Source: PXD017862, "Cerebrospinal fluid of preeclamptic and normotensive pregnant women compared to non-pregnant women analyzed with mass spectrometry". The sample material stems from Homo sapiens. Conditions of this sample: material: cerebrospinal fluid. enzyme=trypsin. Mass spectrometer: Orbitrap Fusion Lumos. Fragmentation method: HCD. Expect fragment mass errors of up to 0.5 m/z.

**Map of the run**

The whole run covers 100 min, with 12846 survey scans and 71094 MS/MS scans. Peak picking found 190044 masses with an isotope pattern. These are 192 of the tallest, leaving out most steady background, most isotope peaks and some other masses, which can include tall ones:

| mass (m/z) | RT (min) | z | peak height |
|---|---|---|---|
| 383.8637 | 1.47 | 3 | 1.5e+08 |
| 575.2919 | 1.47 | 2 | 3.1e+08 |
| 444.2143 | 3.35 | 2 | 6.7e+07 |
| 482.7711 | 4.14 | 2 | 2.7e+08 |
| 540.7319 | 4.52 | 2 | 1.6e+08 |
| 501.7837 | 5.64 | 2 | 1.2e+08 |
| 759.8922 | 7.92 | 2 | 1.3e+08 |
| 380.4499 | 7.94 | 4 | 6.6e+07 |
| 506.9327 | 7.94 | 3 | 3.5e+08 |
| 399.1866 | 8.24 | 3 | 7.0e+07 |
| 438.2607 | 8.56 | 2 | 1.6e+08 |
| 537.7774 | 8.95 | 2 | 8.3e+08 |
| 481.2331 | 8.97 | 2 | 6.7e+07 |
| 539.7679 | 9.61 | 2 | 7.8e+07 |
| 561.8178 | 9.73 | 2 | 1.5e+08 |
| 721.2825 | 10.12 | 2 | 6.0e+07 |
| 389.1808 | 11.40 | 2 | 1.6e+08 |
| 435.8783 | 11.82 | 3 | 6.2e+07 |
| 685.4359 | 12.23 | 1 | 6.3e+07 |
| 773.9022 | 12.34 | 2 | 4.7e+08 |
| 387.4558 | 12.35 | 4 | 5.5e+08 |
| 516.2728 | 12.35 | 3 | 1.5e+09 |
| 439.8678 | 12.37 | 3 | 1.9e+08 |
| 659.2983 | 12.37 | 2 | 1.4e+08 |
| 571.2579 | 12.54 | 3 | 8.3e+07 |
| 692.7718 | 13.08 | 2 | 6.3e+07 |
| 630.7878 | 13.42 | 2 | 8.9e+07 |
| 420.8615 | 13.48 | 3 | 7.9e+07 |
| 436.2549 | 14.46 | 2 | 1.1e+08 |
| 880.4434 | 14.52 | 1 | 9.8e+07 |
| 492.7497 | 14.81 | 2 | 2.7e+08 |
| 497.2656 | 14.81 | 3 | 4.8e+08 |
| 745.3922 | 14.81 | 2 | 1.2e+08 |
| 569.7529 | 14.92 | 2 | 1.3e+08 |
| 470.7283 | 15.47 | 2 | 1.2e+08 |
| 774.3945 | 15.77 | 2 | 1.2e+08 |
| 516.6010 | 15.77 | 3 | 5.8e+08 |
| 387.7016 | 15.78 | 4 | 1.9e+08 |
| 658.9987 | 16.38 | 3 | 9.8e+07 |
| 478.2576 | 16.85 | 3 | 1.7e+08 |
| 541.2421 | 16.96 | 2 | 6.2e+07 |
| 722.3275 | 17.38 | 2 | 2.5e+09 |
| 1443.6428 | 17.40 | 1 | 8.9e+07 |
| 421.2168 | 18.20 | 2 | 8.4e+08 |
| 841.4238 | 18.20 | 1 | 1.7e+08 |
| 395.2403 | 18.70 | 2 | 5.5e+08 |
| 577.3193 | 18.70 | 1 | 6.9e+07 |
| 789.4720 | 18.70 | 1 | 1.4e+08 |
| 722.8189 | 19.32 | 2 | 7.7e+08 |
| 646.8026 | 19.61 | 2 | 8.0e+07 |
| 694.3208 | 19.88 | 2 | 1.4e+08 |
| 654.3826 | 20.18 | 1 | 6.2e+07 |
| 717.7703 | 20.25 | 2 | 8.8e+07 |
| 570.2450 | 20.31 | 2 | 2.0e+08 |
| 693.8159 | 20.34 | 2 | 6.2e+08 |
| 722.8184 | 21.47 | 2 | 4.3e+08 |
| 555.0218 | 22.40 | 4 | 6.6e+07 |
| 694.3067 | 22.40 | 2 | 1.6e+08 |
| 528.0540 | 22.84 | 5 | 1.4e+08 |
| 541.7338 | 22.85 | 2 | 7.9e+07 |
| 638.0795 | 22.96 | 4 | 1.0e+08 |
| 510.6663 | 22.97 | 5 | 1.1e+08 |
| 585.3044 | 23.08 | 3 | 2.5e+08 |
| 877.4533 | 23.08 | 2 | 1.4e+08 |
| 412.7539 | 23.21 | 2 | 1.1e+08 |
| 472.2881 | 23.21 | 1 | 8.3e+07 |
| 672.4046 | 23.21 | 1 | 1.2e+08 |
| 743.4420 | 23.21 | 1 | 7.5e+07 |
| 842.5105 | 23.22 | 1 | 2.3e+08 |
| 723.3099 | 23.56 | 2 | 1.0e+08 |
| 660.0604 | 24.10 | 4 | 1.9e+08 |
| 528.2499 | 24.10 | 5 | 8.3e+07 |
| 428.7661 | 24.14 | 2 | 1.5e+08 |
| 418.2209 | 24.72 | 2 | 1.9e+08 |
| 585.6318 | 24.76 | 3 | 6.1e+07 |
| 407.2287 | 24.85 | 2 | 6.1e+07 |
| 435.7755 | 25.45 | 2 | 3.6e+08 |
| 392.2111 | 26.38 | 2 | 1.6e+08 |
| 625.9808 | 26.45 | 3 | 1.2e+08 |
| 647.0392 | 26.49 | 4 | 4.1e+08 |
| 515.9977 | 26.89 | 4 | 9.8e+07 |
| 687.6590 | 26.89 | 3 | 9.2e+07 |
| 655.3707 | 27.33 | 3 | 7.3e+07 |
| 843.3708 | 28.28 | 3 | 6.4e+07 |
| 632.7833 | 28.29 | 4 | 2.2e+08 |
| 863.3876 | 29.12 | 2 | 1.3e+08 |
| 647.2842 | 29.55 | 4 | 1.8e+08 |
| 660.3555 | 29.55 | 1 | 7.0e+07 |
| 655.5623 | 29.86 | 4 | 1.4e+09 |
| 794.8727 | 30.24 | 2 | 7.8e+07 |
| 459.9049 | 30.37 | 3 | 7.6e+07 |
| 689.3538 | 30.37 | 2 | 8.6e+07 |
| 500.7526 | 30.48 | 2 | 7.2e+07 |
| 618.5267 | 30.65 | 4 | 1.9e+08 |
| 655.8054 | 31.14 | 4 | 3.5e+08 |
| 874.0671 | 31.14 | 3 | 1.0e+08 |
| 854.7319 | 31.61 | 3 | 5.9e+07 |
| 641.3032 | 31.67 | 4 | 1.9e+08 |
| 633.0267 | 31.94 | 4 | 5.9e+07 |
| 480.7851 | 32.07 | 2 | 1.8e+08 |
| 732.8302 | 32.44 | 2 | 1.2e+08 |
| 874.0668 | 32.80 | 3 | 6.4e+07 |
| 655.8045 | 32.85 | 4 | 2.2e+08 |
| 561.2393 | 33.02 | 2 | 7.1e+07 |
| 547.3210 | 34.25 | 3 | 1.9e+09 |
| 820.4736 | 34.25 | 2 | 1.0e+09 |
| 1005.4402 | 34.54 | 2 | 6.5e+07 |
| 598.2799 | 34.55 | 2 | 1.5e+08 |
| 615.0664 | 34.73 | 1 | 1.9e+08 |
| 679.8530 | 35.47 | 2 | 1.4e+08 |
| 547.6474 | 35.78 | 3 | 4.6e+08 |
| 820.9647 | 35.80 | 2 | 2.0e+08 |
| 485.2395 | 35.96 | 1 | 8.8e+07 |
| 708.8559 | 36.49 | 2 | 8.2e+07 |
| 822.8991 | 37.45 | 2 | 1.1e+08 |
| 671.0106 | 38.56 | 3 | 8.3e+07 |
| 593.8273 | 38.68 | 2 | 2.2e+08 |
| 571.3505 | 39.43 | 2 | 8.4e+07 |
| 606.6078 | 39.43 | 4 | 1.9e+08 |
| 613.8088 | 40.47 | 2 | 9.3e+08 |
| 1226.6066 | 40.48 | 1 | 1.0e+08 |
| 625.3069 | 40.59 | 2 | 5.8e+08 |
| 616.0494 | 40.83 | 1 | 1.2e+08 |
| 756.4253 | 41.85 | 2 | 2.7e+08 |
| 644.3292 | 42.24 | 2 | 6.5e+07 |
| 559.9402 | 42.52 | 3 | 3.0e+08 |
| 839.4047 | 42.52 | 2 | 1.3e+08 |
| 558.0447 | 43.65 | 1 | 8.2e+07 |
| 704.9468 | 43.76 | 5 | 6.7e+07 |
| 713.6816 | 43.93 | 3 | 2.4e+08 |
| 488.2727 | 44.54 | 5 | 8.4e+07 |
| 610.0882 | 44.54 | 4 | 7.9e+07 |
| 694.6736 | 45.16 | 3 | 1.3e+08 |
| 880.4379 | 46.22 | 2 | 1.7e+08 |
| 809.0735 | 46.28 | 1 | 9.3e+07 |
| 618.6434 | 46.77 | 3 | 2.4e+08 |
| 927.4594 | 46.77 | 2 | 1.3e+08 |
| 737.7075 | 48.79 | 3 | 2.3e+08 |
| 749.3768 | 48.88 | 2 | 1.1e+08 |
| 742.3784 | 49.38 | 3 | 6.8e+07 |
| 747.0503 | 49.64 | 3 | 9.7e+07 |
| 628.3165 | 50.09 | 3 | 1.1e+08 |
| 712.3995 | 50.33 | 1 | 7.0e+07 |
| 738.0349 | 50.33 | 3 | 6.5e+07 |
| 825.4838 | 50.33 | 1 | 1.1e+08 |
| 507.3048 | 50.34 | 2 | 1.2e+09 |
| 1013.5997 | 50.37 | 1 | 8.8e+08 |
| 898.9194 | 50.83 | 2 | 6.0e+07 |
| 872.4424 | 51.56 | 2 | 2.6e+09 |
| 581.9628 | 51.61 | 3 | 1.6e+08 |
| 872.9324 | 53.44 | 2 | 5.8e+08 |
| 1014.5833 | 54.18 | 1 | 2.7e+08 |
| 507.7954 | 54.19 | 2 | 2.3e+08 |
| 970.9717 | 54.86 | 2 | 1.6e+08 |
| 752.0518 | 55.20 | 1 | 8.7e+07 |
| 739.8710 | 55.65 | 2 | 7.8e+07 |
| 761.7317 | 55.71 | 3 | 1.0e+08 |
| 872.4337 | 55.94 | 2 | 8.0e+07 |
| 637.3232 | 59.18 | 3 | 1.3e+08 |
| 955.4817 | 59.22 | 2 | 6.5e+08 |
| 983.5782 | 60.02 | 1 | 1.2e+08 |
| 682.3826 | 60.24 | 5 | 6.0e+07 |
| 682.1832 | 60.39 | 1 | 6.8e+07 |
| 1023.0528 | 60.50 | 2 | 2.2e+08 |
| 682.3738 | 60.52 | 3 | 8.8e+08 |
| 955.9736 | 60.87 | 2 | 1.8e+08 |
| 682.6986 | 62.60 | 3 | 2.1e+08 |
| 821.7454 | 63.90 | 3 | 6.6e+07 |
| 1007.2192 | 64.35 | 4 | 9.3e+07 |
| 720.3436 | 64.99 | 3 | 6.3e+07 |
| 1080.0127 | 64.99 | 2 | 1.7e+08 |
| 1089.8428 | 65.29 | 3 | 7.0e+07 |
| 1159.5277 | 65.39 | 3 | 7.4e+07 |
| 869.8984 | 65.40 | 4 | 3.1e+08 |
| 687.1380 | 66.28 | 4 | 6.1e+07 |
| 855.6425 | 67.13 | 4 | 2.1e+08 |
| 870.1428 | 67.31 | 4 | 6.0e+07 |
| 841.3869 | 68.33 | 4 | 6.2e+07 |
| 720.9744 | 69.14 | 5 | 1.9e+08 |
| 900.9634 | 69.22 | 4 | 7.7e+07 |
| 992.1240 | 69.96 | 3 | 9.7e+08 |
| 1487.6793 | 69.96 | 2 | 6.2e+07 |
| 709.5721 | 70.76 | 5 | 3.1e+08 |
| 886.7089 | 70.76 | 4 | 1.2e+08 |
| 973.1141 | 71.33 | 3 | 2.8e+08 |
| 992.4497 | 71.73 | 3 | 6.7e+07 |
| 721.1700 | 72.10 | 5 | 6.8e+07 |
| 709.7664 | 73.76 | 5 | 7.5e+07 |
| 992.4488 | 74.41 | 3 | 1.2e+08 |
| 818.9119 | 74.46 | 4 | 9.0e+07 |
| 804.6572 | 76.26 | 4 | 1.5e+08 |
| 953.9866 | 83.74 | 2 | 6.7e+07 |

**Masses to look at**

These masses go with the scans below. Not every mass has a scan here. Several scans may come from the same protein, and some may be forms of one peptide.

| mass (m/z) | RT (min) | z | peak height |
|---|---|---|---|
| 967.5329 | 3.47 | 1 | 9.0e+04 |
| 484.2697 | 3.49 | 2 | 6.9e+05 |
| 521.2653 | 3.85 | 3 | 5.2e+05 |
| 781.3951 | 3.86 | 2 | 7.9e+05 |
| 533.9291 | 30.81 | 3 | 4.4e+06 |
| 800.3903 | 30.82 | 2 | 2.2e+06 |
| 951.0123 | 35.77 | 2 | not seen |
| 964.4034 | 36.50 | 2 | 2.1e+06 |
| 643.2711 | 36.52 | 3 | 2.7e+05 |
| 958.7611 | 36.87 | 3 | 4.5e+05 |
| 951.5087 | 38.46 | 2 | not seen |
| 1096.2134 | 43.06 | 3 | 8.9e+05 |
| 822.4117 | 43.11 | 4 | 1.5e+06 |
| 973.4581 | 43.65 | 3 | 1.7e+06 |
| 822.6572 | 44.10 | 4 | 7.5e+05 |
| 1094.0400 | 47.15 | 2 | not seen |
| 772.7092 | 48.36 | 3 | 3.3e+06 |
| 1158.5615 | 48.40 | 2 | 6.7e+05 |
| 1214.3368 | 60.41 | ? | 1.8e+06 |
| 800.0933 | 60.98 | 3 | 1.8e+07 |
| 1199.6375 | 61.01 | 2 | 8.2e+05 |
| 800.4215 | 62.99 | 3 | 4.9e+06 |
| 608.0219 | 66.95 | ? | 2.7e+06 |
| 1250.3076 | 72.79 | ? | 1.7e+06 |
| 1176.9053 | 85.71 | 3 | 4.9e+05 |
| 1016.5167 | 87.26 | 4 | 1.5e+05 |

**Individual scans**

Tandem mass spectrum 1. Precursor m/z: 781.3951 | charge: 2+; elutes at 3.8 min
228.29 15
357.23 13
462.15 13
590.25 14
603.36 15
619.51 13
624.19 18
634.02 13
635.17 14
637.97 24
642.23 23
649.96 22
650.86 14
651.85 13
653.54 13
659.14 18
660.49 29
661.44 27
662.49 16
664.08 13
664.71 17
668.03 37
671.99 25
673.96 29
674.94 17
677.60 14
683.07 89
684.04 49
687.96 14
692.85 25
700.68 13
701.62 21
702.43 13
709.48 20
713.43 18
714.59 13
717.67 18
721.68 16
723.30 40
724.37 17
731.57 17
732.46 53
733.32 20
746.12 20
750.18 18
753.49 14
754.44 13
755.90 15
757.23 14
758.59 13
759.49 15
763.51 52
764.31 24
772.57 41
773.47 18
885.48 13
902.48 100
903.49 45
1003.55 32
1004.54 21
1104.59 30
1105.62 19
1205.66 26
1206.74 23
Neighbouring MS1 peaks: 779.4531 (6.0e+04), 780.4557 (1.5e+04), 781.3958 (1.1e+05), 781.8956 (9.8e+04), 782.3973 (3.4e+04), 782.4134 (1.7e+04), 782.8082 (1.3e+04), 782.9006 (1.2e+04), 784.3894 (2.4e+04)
Possible identities:
- AGVETTTPSKQSNNK (0.99)
Fragment matches: 462.15 is y4; 590.25 is y5; 902.48 is y8; 1003.55 is y9; 1104.59 is y10; 1205.66 is y11; 603.36 is y11++; 668.03 is y12++; 746.12 is y14++; 228.29 is b3; 357.23 is b4; 660.49 is b7; 885.48 is y8-NH3; 772.57 is precursor-H2O++; 903.49 is y8 13C; 1004.54 is y9 13C; 1105.62 is y10 13C; 1206.74 is y11 13C

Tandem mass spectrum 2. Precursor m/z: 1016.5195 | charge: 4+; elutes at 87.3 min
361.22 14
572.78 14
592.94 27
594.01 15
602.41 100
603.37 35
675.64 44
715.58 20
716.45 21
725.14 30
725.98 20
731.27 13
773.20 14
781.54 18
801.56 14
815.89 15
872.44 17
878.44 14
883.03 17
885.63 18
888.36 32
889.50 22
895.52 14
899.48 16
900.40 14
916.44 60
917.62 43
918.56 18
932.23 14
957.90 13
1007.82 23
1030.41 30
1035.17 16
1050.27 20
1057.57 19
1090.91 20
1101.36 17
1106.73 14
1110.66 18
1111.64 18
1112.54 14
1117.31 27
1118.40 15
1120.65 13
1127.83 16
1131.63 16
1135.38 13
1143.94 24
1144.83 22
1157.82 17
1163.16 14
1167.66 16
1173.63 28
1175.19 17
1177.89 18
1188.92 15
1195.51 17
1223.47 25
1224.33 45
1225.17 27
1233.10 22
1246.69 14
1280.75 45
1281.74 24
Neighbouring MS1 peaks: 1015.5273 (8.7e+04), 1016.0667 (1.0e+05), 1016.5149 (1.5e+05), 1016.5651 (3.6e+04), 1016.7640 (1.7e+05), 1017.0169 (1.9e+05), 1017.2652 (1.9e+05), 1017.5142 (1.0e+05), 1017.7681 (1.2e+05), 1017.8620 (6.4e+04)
Possible identities:
- NNNEKDMALTAFVLISLQEAKDICEEQVNSLPGSITK (0.90)
Fragment matches: 361.22 is y3; 602.41 is y6; 715.58 is y7; 916.44 is y9; 1143.94 is y11; 1195.51 is y22++; 1030.41 is b9; 1131.63 is b10; 675.64 is b12++; 725.14 is b13++; 781.54 is b14++; 888.36 is b24+++; 899.48 is b8-H2O or y9-NH3; 1117.31 is y31+++ or b30+++; 603.37 is y6 13C; 917.62 is y9 13C; 1144.83 is y11 13C

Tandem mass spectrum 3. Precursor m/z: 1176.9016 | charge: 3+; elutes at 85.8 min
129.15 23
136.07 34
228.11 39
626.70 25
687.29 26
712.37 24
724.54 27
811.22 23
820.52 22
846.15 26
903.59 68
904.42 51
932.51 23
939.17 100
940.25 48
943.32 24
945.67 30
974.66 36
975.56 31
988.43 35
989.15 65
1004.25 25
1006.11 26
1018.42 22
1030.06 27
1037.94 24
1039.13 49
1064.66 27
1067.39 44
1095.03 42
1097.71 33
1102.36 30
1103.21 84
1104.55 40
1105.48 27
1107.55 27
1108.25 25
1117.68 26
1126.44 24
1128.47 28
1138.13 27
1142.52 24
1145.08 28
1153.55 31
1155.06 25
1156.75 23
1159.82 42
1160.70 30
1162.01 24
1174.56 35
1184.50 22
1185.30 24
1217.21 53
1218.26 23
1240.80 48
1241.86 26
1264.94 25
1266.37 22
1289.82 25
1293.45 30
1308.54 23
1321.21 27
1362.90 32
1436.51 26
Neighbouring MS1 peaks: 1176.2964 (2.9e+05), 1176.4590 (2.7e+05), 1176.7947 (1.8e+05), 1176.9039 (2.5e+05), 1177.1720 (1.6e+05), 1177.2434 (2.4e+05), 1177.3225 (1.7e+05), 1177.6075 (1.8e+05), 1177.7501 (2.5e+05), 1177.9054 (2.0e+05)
Possible identities:
- VQLSNDFDEYIMAIEQ[+0.9840]TIKSGSDEVQVGQQR (0.45)
- VQLSNDFDEYIMAIEQTIKSGSDEVQVGQQR as its M+1 isotope (0.20)
Deamidation and a 13C precursor both add about 1 Da.
Fragment matches (first sequence): 943.32 is y8; 1289.82 is y12; 945.67 is y17++; 1037.94 is y19++; 1103.21 is y20++; 1159.82 is y21++; 1362.90 is y24++; 1436.51 is y25++; 228.11 is b2; 820.52 is b14++; 1293.45 is b23++; 1128.47 is y10-NH3; 1155.06 is b20-H2O++; 136.07 is imm(Y)

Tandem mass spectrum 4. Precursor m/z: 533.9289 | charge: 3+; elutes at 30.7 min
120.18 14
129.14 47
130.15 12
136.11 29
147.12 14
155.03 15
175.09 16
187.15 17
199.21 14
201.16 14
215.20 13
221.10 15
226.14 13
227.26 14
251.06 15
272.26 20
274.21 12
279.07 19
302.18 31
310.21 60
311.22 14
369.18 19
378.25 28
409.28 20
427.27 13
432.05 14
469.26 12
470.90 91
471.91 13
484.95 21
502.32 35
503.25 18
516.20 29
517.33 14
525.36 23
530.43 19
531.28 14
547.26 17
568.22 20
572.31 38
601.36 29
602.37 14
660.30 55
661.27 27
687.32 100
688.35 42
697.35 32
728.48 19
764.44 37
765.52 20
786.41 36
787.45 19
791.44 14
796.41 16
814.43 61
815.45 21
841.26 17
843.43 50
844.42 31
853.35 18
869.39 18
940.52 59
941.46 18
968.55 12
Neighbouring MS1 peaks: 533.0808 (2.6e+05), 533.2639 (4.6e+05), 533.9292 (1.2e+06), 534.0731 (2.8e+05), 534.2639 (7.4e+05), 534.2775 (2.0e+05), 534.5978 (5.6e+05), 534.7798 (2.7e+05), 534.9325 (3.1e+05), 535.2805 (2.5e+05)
Possible identities:
- LDKACEPGVDYVYK (0.99)
Fragment matches: 147.12 is y1; 310.21 is y2; 409.28 is y3; 572.31 is y4; 687.32 is y5; 786.41 is y6; 843.43 is y7; 940.52 is y8; 470.90 is y8++; 660.30 is b6; 814.43 is b8; 129.14 is y1-H2O; 796.41 is b8-H2O; 201.16 is a2; 136.11 is imm(Y); 661.27 is b6 13C; 688.35 is y5 13C; 787.45 is y6 13C; 815.45 is b8 13C; 844.42 is y7 13C; 941.46 is y8 13C

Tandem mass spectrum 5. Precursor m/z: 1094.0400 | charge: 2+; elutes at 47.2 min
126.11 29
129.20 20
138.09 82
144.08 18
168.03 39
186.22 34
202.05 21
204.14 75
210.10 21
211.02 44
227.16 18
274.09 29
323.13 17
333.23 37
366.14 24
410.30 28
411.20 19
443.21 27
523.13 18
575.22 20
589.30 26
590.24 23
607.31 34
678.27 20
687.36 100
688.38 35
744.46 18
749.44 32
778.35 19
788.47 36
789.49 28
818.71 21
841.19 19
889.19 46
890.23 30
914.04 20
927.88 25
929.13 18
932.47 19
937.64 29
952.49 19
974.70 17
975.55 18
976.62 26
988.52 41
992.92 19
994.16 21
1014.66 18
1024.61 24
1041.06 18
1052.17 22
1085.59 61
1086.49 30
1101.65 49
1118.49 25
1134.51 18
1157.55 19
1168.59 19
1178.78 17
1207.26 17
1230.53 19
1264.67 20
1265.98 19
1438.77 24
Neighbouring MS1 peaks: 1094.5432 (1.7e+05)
Possible identities:
- SNNKYAASSYLSLTPEQWK (0.99)
Fragment matches: 333.23 is y2; 687.36 is y5; 788.47 is y6; 988.52 is y8; 1101.65 is y9; 1264.67 is y10; 1438.77 is y12; 202.05 is b2; 607.31 is b5; 678.27 is b6; 749.44 is b7; 129.20 is y1-H2O; 443.21 is y3-H2O; 589.30 is b5-H2O; 688.38 is y5 13C

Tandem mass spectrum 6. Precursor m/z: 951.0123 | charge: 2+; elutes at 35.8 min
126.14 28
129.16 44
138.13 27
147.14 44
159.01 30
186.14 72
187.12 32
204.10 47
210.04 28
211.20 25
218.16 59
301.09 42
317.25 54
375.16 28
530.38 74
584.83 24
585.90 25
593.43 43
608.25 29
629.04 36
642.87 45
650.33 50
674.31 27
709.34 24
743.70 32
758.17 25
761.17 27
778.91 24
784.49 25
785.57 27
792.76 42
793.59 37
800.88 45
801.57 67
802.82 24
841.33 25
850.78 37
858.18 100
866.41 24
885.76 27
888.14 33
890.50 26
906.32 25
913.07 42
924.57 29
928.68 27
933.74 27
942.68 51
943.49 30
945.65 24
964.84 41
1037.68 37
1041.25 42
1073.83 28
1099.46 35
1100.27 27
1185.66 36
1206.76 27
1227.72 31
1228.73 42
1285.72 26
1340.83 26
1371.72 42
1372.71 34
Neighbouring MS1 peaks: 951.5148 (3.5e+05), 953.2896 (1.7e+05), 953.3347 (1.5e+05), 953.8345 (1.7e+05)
Possible identities:
- SVNPYLQGQRLDNVVAK (0.99)
Fragment matches: 147.14 is y1; 218.16 is y2; 317.25 is y3; 530.38 is y5; 1099.46 is y10; 1227.72 is y11; 1340.83 is y12; 800.88 is y14++; 858.18 is y15++; 301.09 is b3; 674.31 is b6; 629.04 is b11++; 1371.72 is b12; 129.16 is y1-H2O; 784.49 is b7-H2O; 159.01 is a2; 1100.27 is y10 13C; 1372.71 is b12 13C

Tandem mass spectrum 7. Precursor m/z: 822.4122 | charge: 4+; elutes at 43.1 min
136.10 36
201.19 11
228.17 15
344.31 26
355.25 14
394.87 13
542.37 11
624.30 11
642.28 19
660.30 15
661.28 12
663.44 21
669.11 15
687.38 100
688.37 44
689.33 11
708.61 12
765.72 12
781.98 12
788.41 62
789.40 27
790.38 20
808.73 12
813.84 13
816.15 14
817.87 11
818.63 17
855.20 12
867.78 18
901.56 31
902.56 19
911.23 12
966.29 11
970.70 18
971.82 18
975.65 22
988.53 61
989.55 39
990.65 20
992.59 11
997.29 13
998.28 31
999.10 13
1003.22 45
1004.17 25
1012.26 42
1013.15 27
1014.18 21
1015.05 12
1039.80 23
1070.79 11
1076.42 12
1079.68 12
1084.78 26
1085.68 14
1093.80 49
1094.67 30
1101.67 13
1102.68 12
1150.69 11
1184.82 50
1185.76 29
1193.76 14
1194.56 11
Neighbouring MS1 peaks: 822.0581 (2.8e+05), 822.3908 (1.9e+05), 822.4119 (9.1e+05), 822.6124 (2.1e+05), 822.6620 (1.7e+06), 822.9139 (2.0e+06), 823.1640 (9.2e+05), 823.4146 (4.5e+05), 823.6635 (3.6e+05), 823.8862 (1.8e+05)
Relative to scan 5, the neutral mass is about 1099.55 Da heavier. The peaks in common include that scan's y5, y6, y8 and y9.
Possible identities:
- AGVETTTPSKQSNNKYAASSYLSLTPEQWK (0.90)
Fragment matches: 687.38 is y5; 344.31 is y5++; 788.41 is y6; 394.87 is y6++; 901.56 is y7; 988.53 is y8; 1101.67 is y9; 228.17 is b3; 660.30 is b7; 708.61 is b14++; 1012.26 is b20++; 1093.80 is b21++; 1193.76 is b23++; 867.78 is b25+++; 642.28 is b7-H2O; 1003.22 is b20-H2O++; 1184.82 is b23-H2O++; 136.10 is imm(Y); 688.37 is y5 13C; 789.40 is y6 13C; 902.56 is y7 13C; 989.55 is y8 13C

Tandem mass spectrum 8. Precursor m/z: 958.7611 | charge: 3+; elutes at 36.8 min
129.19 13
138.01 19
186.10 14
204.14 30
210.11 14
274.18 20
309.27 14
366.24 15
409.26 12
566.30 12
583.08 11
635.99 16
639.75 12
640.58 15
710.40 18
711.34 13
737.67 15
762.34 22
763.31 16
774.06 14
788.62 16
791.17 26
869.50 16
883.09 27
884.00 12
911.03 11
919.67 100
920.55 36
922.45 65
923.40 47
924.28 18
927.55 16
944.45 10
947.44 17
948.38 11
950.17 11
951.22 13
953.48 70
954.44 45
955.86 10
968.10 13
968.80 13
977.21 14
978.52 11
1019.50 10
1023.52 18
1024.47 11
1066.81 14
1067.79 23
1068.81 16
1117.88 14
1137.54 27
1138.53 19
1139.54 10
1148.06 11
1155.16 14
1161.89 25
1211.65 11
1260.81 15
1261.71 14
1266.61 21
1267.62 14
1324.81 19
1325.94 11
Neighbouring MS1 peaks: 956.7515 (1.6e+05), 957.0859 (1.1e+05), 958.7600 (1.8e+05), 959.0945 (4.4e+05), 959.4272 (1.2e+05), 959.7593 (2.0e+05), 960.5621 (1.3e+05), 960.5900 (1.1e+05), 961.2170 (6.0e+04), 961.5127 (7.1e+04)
Possible identities:
- PPNPC[+57.0215]PVGKTDDGC[+57.0215]LENTPDTAEFSR (0.90)
Fragment matches: 409.26 is y3; 710.40 is y6; 922.45 is y8; 1023.52 is y9; 1137.54 is y10; 1266.61 is y11; 1155.16 is y21++; 309.27 is b3; 566.30 is b5; 762.34 is b7; 947.44 is b9; 639.75 is b12++; 869.50 is b16++; 977.21 is b18++; 1019.50 is y18-H2O++; 968.10 is b18-H2O++; 923.40 is y8 13C; 948.38 is b9 13C; 1024.47 is y9 13C; 1138.53 is y10 13C; 1267.62 is y11 13C

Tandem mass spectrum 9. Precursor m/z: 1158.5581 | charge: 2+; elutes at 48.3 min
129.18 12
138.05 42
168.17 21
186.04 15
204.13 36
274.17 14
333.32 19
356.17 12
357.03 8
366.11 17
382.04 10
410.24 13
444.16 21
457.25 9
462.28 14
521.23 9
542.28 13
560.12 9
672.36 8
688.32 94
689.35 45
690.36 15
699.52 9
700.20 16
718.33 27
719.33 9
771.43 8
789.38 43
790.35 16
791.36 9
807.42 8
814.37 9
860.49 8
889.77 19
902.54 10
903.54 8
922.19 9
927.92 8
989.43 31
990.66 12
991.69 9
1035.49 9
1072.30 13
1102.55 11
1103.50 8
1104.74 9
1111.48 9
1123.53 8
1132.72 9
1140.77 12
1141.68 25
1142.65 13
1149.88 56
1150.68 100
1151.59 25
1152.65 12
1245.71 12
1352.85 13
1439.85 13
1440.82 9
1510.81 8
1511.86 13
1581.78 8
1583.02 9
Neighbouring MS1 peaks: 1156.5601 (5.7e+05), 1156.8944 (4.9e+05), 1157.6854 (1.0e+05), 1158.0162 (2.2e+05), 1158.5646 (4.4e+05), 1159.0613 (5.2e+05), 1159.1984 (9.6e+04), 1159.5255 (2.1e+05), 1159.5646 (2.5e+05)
Possible identities:
- QSNNKYAASSYLSLTPEQ[+0.9840]WK (0.99)
Fragment matches: 333.32 is y2; 462.28 is y3; 688.32 is y5; 789.38 is y6; 902.54 is y7; 989.43 is y8; 1102.55 is y9; 1439.85 is y12; 1510.81 is y13; 1581.78 is y14; 444.16 is b4; 129.18 is y1-H2O; 771.43 is y6-H2O; 718.33 is b6-NH3; 860.49 is b8-NH3; 927.92 is b17++ or y16-H2O++; 1149.88 is precursor-H2O++; 689.35 is y5 13C; 719.33 is b6-NH3 13C; 790.35 is y6 13C; 1103.50 is y9 13C; 1440.82 is y12 13C

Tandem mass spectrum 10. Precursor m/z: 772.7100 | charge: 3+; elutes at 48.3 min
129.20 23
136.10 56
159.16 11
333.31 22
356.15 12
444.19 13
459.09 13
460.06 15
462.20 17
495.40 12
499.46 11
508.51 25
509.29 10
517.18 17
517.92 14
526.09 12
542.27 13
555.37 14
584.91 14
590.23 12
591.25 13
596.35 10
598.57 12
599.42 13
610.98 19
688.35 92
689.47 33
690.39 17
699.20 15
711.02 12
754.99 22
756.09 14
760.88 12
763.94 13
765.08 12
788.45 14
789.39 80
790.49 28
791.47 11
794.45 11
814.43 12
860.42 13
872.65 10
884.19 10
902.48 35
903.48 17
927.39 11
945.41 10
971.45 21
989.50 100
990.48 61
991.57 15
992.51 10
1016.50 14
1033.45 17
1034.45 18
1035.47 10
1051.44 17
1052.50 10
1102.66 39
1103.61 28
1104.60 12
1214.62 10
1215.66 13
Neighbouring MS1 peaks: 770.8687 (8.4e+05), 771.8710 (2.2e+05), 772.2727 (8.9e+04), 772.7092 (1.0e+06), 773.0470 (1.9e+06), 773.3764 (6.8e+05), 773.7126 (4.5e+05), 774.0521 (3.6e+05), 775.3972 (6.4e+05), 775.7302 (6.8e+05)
The same neutral mass as scan 9, at another charge and at about the same time. Recurring here: scan 9's b4, y2, y3, y5, y6, y7, y8 and y9.
Possible identities:
- QSNNKYAASSYLSLTPEQ[+0.9840]WK (0.99)
Fragment matches: 333.31 is y2; 462.20 is y3; 591.25 is y4; 688.35 is y5; 789.39 is y6; 902.48 is y7; 989.50 is y8; 495.40 is y8++; 1102.66 is y9; 444.19 is b4; 1214.62 is b11; 971.45 is y8-H2O; 788.45 is b7-H2O; 860.42 is b8-NH3; 1033.45 is b10-H2O; 1051.44 is b10 or y18++; 136.10 is imm(Y); 159.16 is imm(W); 689.47 is y5 13C; 790.49 is y6 13C; 903.48 is y7 13C; 990.48 is y8 13C; 1103.61 is y9 13C

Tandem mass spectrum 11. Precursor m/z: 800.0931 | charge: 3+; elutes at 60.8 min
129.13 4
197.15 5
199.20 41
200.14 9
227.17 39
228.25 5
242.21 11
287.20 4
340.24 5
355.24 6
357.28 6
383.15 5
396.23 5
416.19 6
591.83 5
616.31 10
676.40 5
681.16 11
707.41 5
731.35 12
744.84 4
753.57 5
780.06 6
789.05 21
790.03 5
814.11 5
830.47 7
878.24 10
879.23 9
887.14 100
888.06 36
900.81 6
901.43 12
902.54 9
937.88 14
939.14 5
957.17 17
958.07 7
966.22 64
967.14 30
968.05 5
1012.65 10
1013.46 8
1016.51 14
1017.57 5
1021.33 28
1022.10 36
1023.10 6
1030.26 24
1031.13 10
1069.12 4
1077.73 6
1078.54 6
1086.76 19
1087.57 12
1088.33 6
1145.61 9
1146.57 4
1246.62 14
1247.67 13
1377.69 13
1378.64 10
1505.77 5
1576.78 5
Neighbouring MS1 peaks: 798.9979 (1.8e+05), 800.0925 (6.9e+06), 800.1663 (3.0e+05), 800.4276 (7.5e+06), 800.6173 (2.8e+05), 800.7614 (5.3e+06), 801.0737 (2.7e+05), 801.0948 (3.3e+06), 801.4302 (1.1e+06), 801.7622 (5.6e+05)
Possible identities:
- ILLQGTPVAQMTEDAVDAERLK (0.98)
Fragment matches: 616.31 is y5; 731.35 is y6; 830.47 is y7; 901.43 is y8; 1016.51 is y9; 1145.61 is y10; 1246.62 is y11; 1377.69 is y12; 1505.77 is y13; 753.57 is y13++; 1576.78 is y14; 789.05 is y14++; 887.14 is y16++; 591.83 is y16+++; 937.88 is y17++; 966.22 is y18++; 1030.26 is y19++; 1086.76 is y20++; 227.17 is b2; 340.24 is b3; 129.13 is y1-H2O; 242.21 is y2-H2O; 780.06 is y14-H2O++; 957.17 is y18-H2O++; 199.20 is a2; 1017.57 is y9 13C; 1146.57 is y10 13C; 1247.67 is y11 13C; 1378.64 is y12 13C

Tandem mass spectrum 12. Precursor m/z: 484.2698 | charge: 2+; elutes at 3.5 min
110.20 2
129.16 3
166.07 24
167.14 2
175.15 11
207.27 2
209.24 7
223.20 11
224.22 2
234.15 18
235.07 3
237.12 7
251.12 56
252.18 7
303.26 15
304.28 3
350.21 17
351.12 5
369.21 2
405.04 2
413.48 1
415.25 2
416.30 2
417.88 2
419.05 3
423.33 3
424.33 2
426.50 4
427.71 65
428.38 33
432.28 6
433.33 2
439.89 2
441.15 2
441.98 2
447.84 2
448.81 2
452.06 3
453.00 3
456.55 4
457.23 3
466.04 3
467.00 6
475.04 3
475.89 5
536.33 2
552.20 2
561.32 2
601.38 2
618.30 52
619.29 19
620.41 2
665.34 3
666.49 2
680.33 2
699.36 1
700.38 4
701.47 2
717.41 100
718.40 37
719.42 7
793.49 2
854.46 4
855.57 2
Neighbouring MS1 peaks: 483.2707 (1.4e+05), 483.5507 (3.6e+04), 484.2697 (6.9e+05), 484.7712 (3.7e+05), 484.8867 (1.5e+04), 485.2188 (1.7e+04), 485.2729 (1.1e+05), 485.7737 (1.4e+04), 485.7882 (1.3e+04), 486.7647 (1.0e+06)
Possible identities:
- IHVGEEKR (0.99)
Fragment matches: 175.15 is y1; 303.26 is y2; 432.28 is y3; 618.30 is y5; 717.41 is y6; 854.46 is y7; 427.71 is y7++; 251.12 is b2; 350.21 is b3; 536.33 is b5; 665.34 is b6; 415.25 is y3-NH3; 700.38 is y6-NH3; 234.15 is b2-NH3; 223.20 is a2; 351.12 is b3 13C; 433.33 is y3 13C; 619.29 is y5 13C; 666.49 is b6 13C; 701.47 is y6-NH3 13C; 718.40 is y6 13C; 855.57 is y7 13C

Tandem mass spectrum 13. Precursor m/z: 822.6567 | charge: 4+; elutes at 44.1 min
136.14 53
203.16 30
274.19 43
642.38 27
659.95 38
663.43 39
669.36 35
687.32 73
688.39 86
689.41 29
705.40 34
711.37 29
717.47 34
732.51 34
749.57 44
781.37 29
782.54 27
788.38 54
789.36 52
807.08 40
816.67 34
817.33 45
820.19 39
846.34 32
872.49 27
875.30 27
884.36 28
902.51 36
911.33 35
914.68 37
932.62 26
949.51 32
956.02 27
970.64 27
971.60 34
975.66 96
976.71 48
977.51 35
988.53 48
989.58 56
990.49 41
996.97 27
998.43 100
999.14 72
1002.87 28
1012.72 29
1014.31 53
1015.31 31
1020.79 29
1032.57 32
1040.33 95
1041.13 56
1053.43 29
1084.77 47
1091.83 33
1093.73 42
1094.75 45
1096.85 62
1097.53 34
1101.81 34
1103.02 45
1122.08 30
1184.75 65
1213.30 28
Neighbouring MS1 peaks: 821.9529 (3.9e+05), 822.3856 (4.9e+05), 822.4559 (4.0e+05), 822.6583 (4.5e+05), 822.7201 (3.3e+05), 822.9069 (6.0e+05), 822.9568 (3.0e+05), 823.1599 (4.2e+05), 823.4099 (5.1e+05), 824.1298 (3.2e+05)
Possible identities:
- AGVETTTPSKQSN[+0.9840]NKYAASSYLSLTPEQWK (0.30)
- AGVETTTPSKQSNN[+0.9840]KYAASSYLSLTPEQWK (0.30)
- AGVETTTPSKQ[+0.9840]SNNKYAASSYLSLTPEQWK (0.15)
- AGVETTTPSKQSNNKYAASSYLSLTPEQ[+0.9840]WK (0.05)
The doubt is over which residue is modified.
Fragment matches (first sequence): 687.32 is y5; 788.38 is y6; 988.53 is y8; 1101.81 is y9; 872.49 is y15++; 1094.75 is y19++; 1020.79 is y27+++; 1012.72 is b20++; 884.36 is y7-NH3; 642.38 is b7-H2O; 136.14 is imm(Y)

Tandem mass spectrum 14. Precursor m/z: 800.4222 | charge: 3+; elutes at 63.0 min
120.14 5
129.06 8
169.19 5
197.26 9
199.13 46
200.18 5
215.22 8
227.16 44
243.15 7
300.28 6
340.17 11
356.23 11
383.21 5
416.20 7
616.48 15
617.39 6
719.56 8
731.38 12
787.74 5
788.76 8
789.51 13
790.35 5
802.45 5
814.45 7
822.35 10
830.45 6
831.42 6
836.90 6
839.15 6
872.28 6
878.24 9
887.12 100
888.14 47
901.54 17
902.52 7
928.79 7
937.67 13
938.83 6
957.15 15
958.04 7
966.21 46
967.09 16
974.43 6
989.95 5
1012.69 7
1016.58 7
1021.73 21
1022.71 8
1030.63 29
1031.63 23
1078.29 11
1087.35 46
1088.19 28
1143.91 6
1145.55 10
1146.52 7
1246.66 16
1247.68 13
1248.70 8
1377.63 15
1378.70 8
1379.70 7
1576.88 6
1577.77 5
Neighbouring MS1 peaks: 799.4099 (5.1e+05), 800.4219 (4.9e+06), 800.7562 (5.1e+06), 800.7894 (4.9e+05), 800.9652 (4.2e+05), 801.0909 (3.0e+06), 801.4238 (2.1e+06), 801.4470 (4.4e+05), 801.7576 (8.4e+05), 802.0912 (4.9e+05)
Compared with scan 11, the neutral mass is about 0.99 Da heavier. Recurring here: that scan's y9, y10, y11, y12, y14++, y16++, y18++ and y19++.
Possible identities:
- ILLQGTPVAQ[+0.9840]MTEDAVDAERLK (0.80)
- ILLQ[+0.9840]GTPVAQMTEDAVDAERLK (0.10)
The doubt is over which residue is modified.
Fragment matches (first sequence): 616.48 is y5; 731.38 is y6; 830.45 is y7; 901.54 is y8; 1016.58 is y9; 1145.55 is y10; 1246.66 is y11; 1377.63 is y12; 789.51 is y14++; 839.15 is y15++; 887.12 is y16++; 966.21 is y18++; 1030.63 is y19++; 1087.35 is y20++; 1143.91 is y21++; 227.16 is b2; 340.17 is b3; 822.35 is b8; 129.06 is y1-H2O; 243.15 is y2-NH3; 1021.73 is y19-H2O++; 1078.29 is y20-H2O++; 199.13 is a2; 617.39 is y5 13C; 902.52 is y8 13C; 1146.52 is y10 13C; 1247.68 is y11 13C; 1378.70 is y12 13C

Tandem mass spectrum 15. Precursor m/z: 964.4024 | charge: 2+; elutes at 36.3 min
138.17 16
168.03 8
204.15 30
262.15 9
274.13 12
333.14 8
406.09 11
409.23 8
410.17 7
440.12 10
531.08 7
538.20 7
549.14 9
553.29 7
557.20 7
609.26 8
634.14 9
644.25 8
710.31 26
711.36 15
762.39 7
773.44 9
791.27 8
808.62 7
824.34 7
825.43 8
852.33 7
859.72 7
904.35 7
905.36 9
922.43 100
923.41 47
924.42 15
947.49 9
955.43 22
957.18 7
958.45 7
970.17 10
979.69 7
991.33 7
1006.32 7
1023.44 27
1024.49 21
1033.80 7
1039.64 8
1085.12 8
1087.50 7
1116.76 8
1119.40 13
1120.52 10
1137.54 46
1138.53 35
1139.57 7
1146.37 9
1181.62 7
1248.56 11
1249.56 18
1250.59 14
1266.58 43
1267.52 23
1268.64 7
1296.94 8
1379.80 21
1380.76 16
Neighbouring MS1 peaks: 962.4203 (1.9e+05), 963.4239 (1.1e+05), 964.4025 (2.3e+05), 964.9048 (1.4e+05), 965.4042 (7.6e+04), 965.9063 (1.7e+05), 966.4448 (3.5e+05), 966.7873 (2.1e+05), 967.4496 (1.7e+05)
Against scan 8, the neutral mass is about 946.47 Da lighter. Recurring here: scan 8's y3, y6, y8, y9, y10 and y11.
Possible identities:
- TDDGC[+57.0215]LENTPDTAEFSR (0.99)
Fragment matches: 262.15 is y2; 409.23 is y3; 538.20 is y4; 609.26 is y5; 710.31 is y6; 825.43 is y7; 922.43 is y8; 1023.44 is y9; 1137.54 is y10; 1266.58 is y11; 1379.80 is y12; 549.14 is b5; 791.27 is b7; 905.36 is b8; 1006.32 is b9; 904.35 is y8-H2O; 1248.56 is y11-H2O; 1249.56 is y11-NH3; 531.08 is b5-H2O; 644.25 is b6-H2O; 634.14 is y11++ or a6; 955.43 is precursor-H2O++; 711.36 is y6 13C; 923.41 is y8 13C; 1024.49 is y9 13C; 1138.53 is y10 13C; 1250.59 is y11-NH3 13C; 1267.52 is y11 13C; 1380.76 is y12 13C

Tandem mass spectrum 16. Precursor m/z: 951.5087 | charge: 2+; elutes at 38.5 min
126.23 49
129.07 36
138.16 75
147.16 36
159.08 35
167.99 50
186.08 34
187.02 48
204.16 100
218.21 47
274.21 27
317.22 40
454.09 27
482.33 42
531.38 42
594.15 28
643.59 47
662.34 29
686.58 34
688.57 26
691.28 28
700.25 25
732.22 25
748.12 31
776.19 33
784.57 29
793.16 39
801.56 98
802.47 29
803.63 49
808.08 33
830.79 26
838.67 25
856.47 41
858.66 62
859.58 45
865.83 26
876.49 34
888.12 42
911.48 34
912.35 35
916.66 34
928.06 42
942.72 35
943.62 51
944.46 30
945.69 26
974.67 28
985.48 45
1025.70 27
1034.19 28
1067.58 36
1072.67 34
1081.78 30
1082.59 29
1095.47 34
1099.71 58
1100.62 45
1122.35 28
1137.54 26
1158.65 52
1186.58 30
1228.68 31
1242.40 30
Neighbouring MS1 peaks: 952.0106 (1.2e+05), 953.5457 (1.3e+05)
Compared with scan 6, this peptide measures about 0.99 Da heavier. Recurring here: that scan's y1, y2, y3 and y15++.
Possible identities:
- SVNPYLQGQRLDN[+0.9840]VVAK (0.50)
- SVNPYLQ[+0.9840]GQRLDNVVAK (0.25)
- SVNPYLQGQ[+0.9840]RLDNVVAK (0.15)
The doubt is over which residue is modified.
Fragment matches (first sequence): 147.16 is y1; 218.21 is y2; 317.22 is y3; 531.38 is y5; 1100.62 is y10; 1228.68 is y11; 801.56 is y14++; 858.66 is y15++; 187.02 is b2; 802.47 is b7; 686.58 is b12++; 1025.70 is y9-H2O; 159.08 is a2; 784.57 is b7-H2O or b14-H2O++; 942.72 is precursor-H2O++

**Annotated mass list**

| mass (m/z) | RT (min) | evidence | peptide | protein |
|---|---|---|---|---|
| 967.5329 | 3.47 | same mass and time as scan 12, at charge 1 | IHVGEEKR | SEZ6L |
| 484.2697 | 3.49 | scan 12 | IHVGEEKR | SEZ6L |
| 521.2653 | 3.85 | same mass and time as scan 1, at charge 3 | AGVETTTPSKQSNNK | IGLC3 (or a close relative) |
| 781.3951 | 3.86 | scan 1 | AGVETTTPSKQSNNK | IGLC3 (or a close relative) |
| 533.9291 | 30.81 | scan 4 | LDKACEPGVDYVYK | C3 |
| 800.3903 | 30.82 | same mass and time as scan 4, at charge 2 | LDKACEPGVDYVYK | C3 |
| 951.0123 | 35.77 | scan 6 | SVNPYLQGQRLDNVVAK | SCG5 |
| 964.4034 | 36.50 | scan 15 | TDDGC[+57.0215]LENTPDTAEFSR | a variant or close relative of SCG5 |
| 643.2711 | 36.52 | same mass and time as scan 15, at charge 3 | TDDGC[+57.0215]LENTPDTAEFSR | a variant or close relative of SCG5 |
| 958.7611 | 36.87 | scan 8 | PPNPC[+57.0215]PVGKTDDGC[+57.0215]LENTPDTAEFSR | a variant or close relative of SCG5 |
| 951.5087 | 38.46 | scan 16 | SVNPYLQGQRLDN[+0.9840]VVAK (site uncertain) | SCG5 |
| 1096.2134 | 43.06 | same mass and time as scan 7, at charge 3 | AGVETTTPSKQSNNKYAASSYLSLTPEQWK | IGLC3 (or a close relative) |
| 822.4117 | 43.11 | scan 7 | AGVETTTPSKQSNNKYAASSYLSLTPEQWK | IGLC3 (or a close relative) |
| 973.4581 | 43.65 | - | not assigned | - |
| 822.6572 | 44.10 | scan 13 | AGVETTTPSKQSN[+0.9840]NKYAASSYLSLTPEQWK (only a guess) | IGLC3 (or a close relative), if the peptide is right |
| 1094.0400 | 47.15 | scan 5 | SNNKYAASSYLSLTPEQWK | IGLC3 (or a close relative) |
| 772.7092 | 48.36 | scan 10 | QSNNKYAASSYLSLTPEQ[+0.9840]WK | IGLC3 (or a close relative) |
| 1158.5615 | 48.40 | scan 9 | QSNNKYAASSYLSLTPEQ[+0.9840]WK | IGLC3 (or a close relative) |
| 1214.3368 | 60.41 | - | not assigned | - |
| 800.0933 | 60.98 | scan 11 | ILLQGTPVAQMTEDAVDAERLK | C3 |
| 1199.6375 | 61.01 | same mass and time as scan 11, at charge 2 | ILLQGTPVAQMTEDAVDAERLK | C3 |
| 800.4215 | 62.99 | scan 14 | ILLQGTPVAQ[+0.9840]MTEDAVDAERLK (site uncertain) | C3 |
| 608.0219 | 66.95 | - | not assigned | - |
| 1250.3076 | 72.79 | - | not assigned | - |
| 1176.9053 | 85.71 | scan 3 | VQLSNDFDEYIMAIEQ[+0.9840]TIKSGSDEVQVGQQR (only a guess) | C3, if the peptide is right |
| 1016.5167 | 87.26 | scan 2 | NNNEKDMALTAFVLISLQEAKDICEEQVNSLPGSITK | C3 |

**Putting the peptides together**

- Scans 1, 5, 7, 9 and 10: 4 peptides of Immunoglobulin lambda constant 3 (IGLC3, P0DOY3). These scans cover residues 51-80 of its 106 residues. Each could also come from a close relative. Scan 13 may belong here too.
- Scans 2, 4, 11 and 14: 3 peptides of Complement C3 (C3, P01024). These scans cover residues 980-1001, 1135-1171 and 1533-1546 of its 1663 residues. Scan 3 may belong here too.
- Scans 6, 8, 15 and 16: 3 peptides of Neuroendocrine protein 7B2 (SCG5, P05408) or of its close relatives.